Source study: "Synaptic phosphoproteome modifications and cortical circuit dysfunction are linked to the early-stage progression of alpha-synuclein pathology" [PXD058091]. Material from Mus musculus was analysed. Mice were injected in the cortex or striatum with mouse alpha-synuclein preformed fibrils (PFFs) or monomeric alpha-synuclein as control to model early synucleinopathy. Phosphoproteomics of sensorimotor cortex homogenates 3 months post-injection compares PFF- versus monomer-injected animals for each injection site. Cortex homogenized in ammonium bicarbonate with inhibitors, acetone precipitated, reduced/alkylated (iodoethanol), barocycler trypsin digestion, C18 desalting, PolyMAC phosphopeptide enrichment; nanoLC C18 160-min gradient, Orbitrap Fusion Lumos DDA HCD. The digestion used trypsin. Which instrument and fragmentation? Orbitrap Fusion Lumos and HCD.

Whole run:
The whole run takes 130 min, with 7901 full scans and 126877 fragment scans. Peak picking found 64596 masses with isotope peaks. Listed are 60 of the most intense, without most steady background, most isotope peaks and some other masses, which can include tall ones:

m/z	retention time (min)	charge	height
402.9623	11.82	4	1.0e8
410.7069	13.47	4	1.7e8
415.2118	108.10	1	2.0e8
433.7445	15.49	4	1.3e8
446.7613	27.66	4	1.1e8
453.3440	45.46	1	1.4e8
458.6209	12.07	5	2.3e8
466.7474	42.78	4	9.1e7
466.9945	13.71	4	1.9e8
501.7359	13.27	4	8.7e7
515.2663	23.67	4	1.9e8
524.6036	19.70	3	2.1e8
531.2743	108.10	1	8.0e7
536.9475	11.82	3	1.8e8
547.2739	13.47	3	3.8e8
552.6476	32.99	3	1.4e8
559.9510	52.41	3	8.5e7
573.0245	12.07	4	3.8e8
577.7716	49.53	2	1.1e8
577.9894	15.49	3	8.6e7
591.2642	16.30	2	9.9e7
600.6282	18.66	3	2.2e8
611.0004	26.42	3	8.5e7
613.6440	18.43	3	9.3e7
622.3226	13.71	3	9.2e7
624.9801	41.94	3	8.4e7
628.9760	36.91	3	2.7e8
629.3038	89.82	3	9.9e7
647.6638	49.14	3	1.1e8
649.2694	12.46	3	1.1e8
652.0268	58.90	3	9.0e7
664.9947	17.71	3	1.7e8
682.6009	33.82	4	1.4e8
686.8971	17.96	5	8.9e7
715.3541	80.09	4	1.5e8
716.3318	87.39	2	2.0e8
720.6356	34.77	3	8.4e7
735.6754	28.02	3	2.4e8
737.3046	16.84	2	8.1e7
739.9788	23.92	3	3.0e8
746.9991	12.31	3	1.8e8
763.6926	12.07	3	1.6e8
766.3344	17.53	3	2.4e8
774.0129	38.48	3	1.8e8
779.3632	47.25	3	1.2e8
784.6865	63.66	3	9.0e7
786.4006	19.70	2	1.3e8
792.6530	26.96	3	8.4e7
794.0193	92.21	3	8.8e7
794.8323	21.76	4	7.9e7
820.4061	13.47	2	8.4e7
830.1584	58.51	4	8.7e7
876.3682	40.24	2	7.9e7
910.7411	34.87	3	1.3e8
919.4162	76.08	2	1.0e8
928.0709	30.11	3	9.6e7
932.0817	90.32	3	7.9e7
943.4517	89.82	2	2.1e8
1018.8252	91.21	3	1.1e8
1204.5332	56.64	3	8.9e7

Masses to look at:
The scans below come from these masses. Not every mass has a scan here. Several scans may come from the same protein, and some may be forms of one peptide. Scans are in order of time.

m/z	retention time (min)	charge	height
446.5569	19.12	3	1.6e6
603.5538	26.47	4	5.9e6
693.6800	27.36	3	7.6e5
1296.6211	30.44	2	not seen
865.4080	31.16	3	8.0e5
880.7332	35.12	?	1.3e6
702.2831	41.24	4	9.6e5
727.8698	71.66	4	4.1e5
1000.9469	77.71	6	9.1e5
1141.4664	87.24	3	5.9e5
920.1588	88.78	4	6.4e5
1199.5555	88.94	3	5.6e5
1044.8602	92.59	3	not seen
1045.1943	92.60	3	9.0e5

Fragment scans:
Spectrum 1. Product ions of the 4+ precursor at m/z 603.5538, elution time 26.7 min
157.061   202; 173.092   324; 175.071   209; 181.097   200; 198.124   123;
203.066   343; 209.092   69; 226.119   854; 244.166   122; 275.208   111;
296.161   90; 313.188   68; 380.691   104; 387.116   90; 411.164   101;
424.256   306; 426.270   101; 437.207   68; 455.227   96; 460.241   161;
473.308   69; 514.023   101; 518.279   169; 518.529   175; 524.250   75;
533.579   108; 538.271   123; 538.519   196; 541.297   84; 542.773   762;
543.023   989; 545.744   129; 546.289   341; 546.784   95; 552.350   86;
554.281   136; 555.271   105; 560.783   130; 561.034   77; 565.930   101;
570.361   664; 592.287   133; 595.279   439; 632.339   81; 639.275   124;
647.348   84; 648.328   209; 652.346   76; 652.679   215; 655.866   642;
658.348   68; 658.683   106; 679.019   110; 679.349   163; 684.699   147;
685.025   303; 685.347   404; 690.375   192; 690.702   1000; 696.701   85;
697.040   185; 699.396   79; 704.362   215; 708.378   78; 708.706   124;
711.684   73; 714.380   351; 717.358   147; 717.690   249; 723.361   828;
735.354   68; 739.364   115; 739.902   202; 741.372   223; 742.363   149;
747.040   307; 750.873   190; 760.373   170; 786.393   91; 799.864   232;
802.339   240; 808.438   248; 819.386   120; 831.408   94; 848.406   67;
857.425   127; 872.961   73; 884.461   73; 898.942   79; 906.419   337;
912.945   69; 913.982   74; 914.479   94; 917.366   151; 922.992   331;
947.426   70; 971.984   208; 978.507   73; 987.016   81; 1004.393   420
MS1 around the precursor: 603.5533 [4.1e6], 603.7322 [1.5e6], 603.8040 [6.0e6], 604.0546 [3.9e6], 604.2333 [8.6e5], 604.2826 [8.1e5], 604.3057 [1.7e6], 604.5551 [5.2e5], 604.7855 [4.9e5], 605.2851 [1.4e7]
ID: ATAPQTQHVS[Phospho]PMRQVEPPTKK
P(correct): 99%
Not ruled out: none
What each peak is:
m/z 275.208: y2
m/z 473.308: y4
m/z 570.361: y5
m/z 655.866: y11^2+
m/z 739.364: y12^2+
m/z 857.425: y14^2+
m/z 971.984: y16^2+
m/z 648.328: y16^3+
m/z 723.361: y18^3+
m/z 542.773: y18^4+
m/z 747.040: y19^3+
m/z 173.092: b2
m/z 552.350: y5-H2O
m/z 647.348: y11-NH3^2+
m/z 690.375: y12-H3PO4^2+
m/z 808.438: y14-H3PO4^2+
m/z 912.945: y15-NH3^2+
m/z 922.992: y16-H3PO4^2+
m/z 987.016: y17-H3PO4^2+
m/z 226.119: b3-H2O
m/z 296.161: internal PPT
m/z 424.256: internal PPTK
m/z 455.227: internal PQTQ
m/z 592.287: internal PQTQH
m/z 741.372: internal PMRQVE
m/z 543.023: y18^4+ isotope

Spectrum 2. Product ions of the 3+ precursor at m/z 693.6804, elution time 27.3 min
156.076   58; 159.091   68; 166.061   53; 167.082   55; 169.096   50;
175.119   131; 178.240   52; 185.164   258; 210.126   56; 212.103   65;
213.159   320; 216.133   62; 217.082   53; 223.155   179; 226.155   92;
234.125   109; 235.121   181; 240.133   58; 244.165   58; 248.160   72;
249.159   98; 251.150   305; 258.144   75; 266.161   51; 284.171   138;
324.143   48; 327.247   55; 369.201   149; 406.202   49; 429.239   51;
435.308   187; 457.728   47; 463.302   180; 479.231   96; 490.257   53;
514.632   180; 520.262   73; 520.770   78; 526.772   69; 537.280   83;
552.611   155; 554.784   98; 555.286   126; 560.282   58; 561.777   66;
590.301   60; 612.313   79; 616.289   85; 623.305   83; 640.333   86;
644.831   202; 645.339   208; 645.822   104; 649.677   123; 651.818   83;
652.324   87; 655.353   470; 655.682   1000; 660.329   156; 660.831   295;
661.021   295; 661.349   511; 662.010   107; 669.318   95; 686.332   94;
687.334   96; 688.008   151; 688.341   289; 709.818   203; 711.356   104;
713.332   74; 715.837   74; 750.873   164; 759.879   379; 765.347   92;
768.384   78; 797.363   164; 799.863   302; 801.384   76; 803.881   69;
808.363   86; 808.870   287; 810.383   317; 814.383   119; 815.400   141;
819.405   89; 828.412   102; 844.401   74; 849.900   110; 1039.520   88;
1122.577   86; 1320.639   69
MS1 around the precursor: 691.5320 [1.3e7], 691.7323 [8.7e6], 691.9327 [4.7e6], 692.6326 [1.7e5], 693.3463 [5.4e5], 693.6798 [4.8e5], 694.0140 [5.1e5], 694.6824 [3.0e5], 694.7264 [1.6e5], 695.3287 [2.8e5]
ID: VILHPTPNS[Phospho]PKQSEWHK at M+1
P(correct): 70%
Not ruled out: none
What each peak is:
m/z 284.171: y2
m/z 686.332: y5
m/z 814.383: y6
m/z 1039.520: y8
m/z 808.363: y13^2+
m/z 213.159: b2
m/z 463.302: b4
m/z 266.161: y2-H2O
m/z 797.363: y6-NH3
m/z 554.784: y9-H3PO4^2+
m/z 660.329: y11-H3PO4^2+
m/z 688.341: b12-NH3^2+
m/z 185.164: a2
m/z 435.308: a4
m/z 687.334: precursor-H2O^3+
m/z 159.091: immonium W
m/z 555.286: y9-H3PO4^2+ isotope
m/z 660.831: y11-H3PO4^2+ isotope
m/z 808.870: y13^2+ isotope

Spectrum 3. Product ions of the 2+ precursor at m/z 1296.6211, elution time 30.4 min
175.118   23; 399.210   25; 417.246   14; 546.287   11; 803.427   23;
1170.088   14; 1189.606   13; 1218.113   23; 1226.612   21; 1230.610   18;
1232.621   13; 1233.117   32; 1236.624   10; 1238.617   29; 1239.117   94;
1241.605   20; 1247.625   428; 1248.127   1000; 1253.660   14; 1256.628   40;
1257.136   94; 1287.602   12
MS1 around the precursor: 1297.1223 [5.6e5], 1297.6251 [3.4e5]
ID: AGGGRPSSPSPSVVS[Phospho]EKEKEELER
P(correct): 35%
Not ruled out: AGGGRPSSPS[Phospho]PSVVSEKEKEELER - 20%; AGGGRPSS[Phospho]PSPSVVSEKEKEELER - 20%; AGGGRPS[Phospho]SPSPSVVSEKEKEELER - 5%
What each peak is (top candidate):
m/z 175.118: y1
m/z 417.246: y3
m/z 546.287: y4
m/z 803.427: y6
m/z 1189.606: y9
m/z 399.210: b5
m/z 1236.624: b14
m/z 1247.625: precursor-H3PO4^2+
m/z 1287.602: precursor-H2O^2+
m/z 1248.127: precursor-H3PO4^2+ isotope

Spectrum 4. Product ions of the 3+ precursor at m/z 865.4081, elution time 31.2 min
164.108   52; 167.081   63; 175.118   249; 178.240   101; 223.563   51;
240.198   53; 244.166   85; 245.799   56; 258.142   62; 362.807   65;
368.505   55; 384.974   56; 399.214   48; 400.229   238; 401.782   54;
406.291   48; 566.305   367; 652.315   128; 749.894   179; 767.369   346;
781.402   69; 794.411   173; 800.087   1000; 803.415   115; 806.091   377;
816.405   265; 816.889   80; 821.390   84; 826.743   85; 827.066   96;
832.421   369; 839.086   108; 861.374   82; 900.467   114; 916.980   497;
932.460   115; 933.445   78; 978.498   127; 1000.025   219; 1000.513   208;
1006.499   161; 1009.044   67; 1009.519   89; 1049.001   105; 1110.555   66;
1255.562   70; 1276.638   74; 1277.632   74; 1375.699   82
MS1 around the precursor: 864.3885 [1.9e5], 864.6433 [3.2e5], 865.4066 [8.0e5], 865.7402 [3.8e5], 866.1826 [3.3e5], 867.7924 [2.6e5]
ID: AGGGRPSS[Phospho]PSPSVVSEKEKEELER at M+2
P(correct): 40%
Not ruled out: AGGGRPSSPS[Phospho]PSVVSEKEKEELER at M+2 - 25%; AGGGRPS[Phospho]SPSPSVVSEKEKEELER at M+2 - 15%; AGGGRPSSPSPS[Phospho]VVSEKEKEELER at M+2 - 10%
What each peak is (top candidate):
m/z 175.118: y1
m/z 803.415: y6
m/z 932.460: y7
m/z 1276.638: y10
m/z 1375.699: y11
m/z 781.402: y13^2+
m/z 1049.001: y18^2+
m/z 399.214: b5
m/z 652.315: b8-H3PO4
m/z 933.445: b11-H3PO4
m/z 1277.632: y10 isotope

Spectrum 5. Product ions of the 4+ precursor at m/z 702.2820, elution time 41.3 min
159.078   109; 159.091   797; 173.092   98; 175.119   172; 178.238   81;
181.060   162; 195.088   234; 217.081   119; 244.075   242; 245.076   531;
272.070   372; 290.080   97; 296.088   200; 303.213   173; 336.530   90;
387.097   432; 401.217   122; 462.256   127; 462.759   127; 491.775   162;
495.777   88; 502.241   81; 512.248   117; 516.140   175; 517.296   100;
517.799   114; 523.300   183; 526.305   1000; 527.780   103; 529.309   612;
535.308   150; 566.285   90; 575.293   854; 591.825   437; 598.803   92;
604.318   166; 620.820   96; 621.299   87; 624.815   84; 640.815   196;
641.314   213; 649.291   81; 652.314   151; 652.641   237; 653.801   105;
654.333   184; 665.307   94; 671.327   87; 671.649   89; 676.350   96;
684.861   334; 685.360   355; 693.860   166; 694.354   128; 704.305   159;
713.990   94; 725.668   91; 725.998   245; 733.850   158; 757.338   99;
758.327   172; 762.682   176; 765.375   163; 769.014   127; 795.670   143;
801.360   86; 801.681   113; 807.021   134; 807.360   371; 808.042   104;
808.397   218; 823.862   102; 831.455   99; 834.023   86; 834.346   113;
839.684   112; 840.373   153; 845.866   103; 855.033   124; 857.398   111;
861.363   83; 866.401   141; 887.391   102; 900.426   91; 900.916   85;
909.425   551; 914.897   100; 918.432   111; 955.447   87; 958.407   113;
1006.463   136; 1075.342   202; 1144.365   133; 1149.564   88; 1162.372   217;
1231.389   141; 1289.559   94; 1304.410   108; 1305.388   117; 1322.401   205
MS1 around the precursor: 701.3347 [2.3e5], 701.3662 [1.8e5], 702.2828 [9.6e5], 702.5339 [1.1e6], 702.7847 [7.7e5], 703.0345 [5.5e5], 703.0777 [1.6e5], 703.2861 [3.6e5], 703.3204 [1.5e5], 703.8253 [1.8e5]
ID: EC[Carbamidomethyl]DEYGHSDSC[Carbamidomethyl]WMPVRTS[Phospho]PERK
P(correct): 90%
Not ruled out: EC[Carbamidomethyl]DEYGHSDSC[Carbamidomethyl]WMPVRT[Phospho]SPERK - 10%
What each peak is (top candidate):
m/z 303.213: y2
m/z 529.309: y4
m/z 1149.564: y9
m/z 575.293: y9^2+
m/z 640.815: y10^2+
m/z 733.850: y11^2+
m/z 914.897: y14^2+
m/z 958.407: y15^2+
m/z 758.327: y18^3+
m/z 839.684: y20^3+
m/z 290.080: b2
m/z 526.305: y9-H3PO4^2+
m/z 566.285: y9-H2O^2+
m/z 591.825: y10-H3PO4^2+
m/z 684.861: y11-H3PO4^2+
m/z 808.397: y13-H3PO4^2+
m/z 909.425: y15-H3PO4^2+
m/z 1006.463: y17-H3PO4^2+
m/z 272.070: b2-H2O
m/z 387.097: b3-H2O
m/z 516.140: b4-H2O
m/z 1075.342: b9-H2O
m/z 1162.372: b10-H2O
m/z 1322.401: b11-H2O
m/z 195.088: internal GH
m/z 217.081: internal DE-CO
m/z 245.076: internal DE
m/z 159.091: immonium W
m/z 641.314: y10^2+ isotope
m/z 685.360: y11-H3PO4^2+ isotope

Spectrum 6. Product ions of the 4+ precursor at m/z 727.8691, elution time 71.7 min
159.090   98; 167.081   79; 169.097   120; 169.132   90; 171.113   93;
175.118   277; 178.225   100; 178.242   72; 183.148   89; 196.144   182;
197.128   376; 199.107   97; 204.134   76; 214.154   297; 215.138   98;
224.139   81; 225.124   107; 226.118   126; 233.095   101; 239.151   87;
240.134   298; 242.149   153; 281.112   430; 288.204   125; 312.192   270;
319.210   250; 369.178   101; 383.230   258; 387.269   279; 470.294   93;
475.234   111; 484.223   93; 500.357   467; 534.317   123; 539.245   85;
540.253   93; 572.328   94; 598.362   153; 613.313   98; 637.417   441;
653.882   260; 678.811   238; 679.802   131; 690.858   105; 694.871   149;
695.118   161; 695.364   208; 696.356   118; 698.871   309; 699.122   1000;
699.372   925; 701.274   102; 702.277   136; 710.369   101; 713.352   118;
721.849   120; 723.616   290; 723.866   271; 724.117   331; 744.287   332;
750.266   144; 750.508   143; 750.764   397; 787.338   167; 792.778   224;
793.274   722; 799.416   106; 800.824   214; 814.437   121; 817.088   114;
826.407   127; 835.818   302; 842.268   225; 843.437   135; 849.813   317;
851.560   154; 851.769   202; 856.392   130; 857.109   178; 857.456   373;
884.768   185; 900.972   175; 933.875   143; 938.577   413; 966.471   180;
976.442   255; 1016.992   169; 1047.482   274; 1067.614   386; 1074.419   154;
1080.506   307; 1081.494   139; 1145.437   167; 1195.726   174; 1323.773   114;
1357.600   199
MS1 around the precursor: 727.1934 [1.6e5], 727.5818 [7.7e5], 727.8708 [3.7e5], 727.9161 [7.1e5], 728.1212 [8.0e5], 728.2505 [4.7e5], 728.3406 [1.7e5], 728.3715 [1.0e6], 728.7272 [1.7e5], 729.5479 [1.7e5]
ID: QLEDGRTLS[Phospho]DYNIQKESTLHLVLR
P(correct): 45%
Not ruled out: QLEDGRTLSDY[Phospho]NIQKESTLHLVLR - 35%; QLEDGRT[Phospho]LSDYNIQKESTLHLVLR - 15%
What each peak is (top candidate):
m/z 175.118: y1
m/z 288.204: y2
m/z 387.269: y3
m/z 500.357: y4
m/z 637.417: y5
m/z 319.210: y5^2+
m/z 750.508: y6
m/z 851.560: y7
m/z 938.577: y8
m/z 1067.614: y9
m/z 534.317: y9^2+
m/z 1195.726: y10
m/z 598.362: y10^2+
m/z 1323.773: y11
m/z 242.149: b2
m/z 653.882: y11-NH3^2+
m/z 224.139: b2-H2O
m/z 225.124: b2-NH3
m/z 214.154: a2
m/z 723.616: precursor-NH3^4+
m/z 723.866: precursor-NH3^4+ isotope
m/z 724.117: precursor-NH3^4+ 2nd isotope

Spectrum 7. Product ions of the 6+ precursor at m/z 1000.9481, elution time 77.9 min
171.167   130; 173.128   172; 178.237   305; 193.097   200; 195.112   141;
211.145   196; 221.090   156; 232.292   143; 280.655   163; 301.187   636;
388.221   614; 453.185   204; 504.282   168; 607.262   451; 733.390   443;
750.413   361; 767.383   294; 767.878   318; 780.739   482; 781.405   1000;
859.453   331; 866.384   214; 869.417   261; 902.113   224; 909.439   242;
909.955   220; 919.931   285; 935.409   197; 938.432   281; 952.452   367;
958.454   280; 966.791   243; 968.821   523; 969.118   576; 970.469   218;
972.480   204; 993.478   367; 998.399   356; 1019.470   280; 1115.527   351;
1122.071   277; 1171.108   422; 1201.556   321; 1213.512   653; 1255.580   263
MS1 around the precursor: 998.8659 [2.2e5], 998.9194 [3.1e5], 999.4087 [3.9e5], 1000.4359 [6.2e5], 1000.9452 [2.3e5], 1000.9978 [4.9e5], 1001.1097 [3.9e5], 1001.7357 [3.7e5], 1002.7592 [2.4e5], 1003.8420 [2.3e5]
ID: unassigned

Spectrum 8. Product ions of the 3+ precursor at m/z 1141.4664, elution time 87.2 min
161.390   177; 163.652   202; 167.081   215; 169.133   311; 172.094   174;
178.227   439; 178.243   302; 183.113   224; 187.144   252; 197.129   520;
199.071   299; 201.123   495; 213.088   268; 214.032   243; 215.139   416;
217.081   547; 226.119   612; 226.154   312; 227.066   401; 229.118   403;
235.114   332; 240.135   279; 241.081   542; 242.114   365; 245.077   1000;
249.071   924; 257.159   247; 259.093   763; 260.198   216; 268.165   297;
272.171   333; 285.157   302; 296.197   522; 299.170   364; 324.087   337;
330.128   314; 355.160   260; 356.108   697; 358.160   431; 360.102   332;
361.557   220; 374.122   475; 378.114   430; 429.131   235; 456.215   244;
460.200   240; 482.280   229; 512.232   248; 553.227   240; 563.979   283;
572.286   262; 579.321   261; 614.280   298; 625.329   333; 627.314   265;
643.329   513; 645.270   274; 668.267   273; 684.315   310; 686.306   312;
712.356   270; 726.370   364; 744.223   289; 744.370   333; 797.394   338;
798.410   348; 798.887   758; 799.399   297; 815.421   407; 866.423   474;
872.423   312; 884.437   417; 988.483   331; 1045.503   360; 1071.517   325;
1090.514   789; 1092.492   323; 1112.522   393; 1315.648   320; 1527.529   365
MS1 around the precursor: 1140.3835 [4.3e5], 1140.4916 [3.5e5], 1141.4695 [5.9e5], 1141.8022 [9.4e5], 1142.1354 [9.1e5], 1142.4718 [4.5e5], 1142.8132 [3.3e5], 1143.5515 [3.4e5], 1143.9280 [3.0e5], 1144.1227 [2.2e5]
ID: LTVEEATASVSEGGGLQGIS[Phospho]MKDSDEEDEEDD
P(correct): 35%
Not ruled out: LTVEEATASVSEGGGLQGISMKDS[Phospho]DEEDEEDD - 20%; LTVEEATASVS[Phospho]EGGGLQGISMKDSDEEDEEDD - 5%
What each peak is (top candidate):
m/z 249.071: y2
m/z 378.114: y3
m/z 215.139: b2
m/z 572.286: b5
m/z 643.329: b6
m/z 744.370: b7
m/z 815.421: b8
m/z 360.102: y3-H2O
m/z 197.129: b2-H2O
m/z 296.197: b3-H2O
m/z 726.370: b7-H2O
m/z 797.394: b8-H2O
m/z 884.437: b9-H2O
m/z 187.144: a2
m/z 285.157: internal GGGL
m/z 299.170: internal GLQ
m/z 330.128: internal EEA
m/z 356.108: internal DEE-H2O
m/z 358.160: internal VEE
m/z 374.122: internal DEE

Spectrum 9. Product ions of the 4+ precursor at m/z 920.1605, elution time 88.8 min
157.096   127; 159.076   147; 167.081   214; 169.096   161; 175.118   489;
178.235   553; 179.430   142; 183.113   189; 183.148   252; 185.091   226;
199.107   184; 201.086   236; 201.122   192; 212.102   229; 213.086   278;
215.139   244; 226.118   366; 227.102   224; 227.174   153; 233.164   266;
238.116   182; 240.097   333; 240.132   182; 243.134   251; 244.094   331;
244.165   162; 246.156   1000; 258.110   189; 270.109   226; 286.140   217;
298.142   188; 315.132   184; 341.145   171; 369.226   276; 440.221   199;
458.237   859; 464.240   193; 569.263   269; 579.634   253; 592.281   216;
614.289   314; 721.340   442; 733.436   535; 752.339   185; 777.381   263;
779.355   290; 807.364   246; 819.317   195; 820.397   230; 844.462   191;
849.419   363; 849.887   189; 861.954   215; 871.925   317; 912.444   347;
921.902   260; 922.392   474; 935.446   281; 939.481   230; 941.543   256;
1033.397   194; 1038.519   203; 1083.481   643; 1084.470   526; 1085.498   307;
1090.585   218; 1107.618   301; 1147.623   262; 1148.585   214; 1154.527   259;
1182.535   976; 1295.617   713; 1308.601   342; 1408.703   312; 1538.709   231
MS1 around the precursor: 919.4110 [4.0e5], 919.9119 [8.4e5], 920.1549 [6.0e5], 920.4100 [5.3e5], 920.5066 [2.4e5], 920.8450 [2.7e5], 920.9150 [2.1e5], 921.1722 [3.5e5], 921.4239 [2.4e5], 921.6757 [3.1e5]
ID: FLSEHPGGEEVLLEQAGADATESFEDVGHS[Phospho]PDAR at M+1
P(correct): 90%
Not ruled out: none
What each peak is:
m/z 175.118: y1
m/z 246.156: y2
m/z 458.237: y4
m/z 819.317: y7
m/z 1033.397: y9
m/z 614.289: b5
m/z 1083.481: b10
m/z 1182.535: b11
m/z 1295.617: b12
m/z 1408.703: b13
m/z 440.221: y4-H2O
m/z 721.340: y7-H3PO4
m/z 820.397: y8-H3PO4
m/z 935.446: y9-H3PO4
m/z 921.902: y18-H3PO4^2+
m/z 807.364: b8-H2O
m/z 233.164: a2
m/z 212.102: internal PGG
m/z 244.094: internal GGE
m/z 341.145: internal PGGE

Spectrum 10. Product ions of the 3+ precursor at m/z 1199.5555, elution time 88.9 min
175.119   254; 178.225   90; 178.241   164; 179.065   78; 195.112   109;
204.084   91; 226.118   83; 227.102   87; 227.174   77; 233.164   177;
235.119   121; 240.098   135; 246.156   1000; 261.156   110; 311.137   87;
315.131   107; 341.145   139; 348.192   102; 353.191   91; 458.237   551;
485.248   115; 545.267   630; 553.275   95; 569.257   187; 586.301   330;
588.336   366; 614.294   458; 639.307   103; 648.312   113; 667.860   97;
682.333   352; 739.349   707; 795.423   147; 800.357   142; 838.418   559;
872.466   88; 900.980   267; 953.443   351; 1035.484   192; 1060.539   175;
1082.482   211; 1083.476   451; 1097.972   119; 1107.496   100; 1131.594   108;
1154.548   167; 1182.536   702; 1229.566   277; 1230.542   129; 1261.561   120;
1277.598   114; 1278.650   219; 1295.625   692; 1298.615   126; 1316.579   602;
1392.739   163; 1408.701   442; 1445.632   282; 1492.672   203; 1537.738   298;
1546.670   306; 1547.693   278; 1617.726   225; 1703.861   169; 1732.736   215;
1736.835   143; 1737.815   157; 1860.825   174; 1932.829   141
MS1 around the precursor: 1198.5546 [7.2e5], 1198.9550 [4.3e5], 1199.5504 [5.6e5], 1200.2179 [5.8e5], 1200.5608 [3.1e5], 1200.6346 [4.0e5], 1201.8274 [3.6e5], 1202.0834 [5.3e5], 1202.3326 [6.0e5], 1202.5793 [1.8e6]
ID: FLSEHPGGEEVLLEQAGADATESFEDVGHSPDAR
P(correct): 99%
Not ruled out: none
What each peak is:
m/z 175.119: y1
m/z 246.156: y2
m/z 458.237: y4
m/z 545.267: y5
m/z 682.333: y6
m/z 739.349: y7
m/z 838.418: y8
m/z 953.443: y9
m/z 1082.482: y10
m/z 1229.566: y11
m/z 1316.579: y12
m/z 1445.632: y13
m/z 1546.670: y14
m/z 1617.726: y15
m/z 1732.736: y16
m/z 1860.825: y18
m/z 261.156: b2
m/z 348.192: b3
m/z 614.294: b5
m/z 1083.476: b10
m/z 1182.536: b11
m/z 1295.625: b12
m/z 648.312: b12^2+
m/z 1408.701: b13
m/z 1537.738: b14
m/z 1736.835: b16
m/z 800.357: y15-H2O^2+
m/z 1277.598: b12-H2O
m/z 639.307: b12-H2O^2+
m/z 233.164: a2
m/z 586.301: a5
m/z 1154.548: a11
m/z 227.174: internal LL
m/z 235.119: internal HP
m/z 315.131: internal AGAD
m/z 341.145: internal PGGE
m/z 569.257: internal PGGEEV

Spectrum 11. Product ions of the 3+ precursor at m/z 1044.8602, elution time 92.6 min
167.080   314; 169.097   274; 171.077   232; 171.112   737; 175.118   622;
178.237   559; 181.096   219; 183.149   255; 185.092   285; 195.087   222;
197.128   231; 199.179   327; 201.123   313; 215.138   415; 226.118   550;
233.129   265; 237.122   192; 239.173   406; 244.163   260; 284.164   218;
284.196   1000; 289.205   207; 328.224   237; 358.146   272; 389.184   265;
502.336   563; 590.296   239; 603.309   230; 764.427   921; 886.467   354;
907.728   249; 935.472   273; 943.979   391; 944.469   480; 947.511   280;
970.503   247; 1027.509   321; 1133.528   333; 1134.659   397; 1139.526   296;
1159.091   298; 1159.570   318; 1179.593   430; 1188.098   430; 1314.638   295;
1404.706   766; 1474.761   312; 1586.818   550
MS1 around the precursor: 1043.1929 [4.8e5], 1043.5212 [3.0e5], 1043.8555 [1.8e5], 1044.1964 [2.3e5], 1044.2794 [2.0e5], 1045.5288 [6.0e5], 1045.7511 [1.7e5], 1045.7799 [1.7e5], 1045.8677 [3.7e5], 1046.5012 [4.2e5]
ID: AVLITYGPYAVN[Deamidated]GKIS[Phospho]PQSNVDFDLTLR
P(correct): 90%
Not ruled out: none
What each peak is:
m/z 175.118: y1
m/z 502.336: y4
m/z 764.427: y6
m/z 1179.593: y10
m/z 590.296: y10^2+
m/z 1404.706: y12
m/z 1159.570: y20^2+
m/z 171.112: b2
m/z 284.196: b3
m/z 1586.818: y14-H3PO4
m/z 886.467: y16-H3PO4^2+
m/z 943.979: y17-H3PO4^2+
m/z 1159.091: y21-H3PO4^2+
m/z 197.128: internal IT-H2O
m/z 215.138: internal IT
m/z 226.118: internal PQ
m/z 328.224: internal LIT

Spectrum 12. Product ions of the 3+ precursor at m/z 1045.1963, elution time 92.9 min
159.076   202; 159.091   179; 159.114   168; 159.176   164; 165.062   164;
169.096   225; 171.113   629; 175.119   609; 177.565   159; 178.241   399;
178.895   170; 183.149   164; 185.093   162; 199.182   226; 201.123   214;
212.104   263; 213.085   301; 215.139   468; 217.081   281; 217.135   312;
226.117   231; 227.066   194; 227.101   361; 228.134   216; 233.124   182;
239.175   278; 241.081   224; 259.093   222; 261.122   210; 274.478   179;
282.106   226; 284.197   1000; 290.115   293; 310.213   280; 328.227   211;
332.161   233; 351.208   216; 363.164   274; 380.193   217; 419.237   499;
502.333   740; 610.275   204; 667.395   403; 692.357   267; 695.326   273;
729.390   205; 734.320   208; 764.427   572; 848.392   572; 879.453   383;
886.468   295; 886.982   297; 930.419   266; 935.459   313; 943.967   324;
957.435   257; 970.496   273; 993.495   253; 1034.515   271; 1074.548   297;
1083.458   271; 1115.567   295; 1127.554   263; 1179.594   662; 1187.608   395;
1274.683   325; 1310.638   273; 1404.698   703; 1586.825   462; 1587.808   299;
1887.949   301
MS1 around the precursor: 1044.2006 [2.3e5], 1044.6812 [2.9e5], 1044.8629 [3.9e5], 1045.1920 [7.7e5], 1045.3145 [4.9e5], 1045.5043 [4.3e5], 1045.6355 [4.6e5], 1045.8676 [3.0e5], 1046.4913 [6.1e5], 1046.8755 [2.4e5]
ID: AVLITYGPYAVN[Deamidated]GKIS[Phospho]PQSNVDFDLTLR at M+1
P(correct): 90%
Not ruled out: none
What each peak is:
m/z 175.119: y1
m/z 502.333: y4
m/z 764.427: y6
m/z 879.453: y7
m/z 1179.594: y10
m/z 1404.698: y12
m/z 935.459: y16^2+
m/z 171.113: b2
m/z 284.197: b3
m/z 1127.554: b21^2+
m/z 1074.548: y9-H2O
m/z 1586.825: y14-H3PO4
m/z 886.468: y16-H3PO4^2+
m/z 943.967: y17-H3PO4^2+
m/z 1187.608: y22-H3PO4^2+
m/z 332.161: internal PYA

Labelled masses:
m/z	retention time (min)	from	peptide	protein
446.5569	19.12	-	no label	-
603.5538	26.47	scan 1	ATAPQTQHVS[Phospho]PMRQVEPPTKK	Eef1d
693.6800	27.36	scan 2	VILHPTPNS[Phospho]PKQSEWHK at M+1 (uncertain)	Cadps, if the peptide is right
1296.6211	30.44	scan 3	AGGGRPSSPSPSVVS[Phospho]EKEKEELER (site uncertain)	Cadps
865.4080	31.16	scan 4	AGGGRPSS[Phospho]PSPSVVSEKEKEELER at M+2 (site uncertain)	Cadps
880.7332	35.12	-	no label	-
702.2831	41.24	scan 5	EC[Carbamidomethyl]DEYGHSDSC[Carbamidomethyl]WMPVRTS[Phospho]PERK (site uncertain)	Pcdh7
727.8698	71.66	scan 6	QLEDGRTLS[Phospho]DYNIQKESTLHLVLR (site uncertain)	Rps27a (or a close relative)
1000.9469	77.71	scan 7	no label	-
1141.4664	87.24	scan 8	LTVEEATASVSEGGGLQGIS[Phospho]MKDSDEEDEEDD (only a guess)	Cadps, if the peptide is right
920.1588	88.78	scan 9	FLSEHPGGEEVLLEQAGADATESFEDVGHS[Phospho]PDAR at M+1	Cyb5b
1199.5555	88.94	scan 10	FLSEHPGGEEVLLEQAGADATESFEDVGHSPDAR	Cyb5b
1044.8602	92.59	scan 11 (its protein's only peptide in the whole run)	AVLITYGPYAVN[Deamidated]GKIS[Phospho]PQSNVDFDLTLR	Mettl26 (rests on one peptide)
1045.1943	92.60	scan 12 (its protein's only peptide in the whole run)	AVLITYGPYAVN[Deamidated]GKIS[Phospho]PQSNVDFDLTLR at M+1	Mettl26 (rests on one peptide)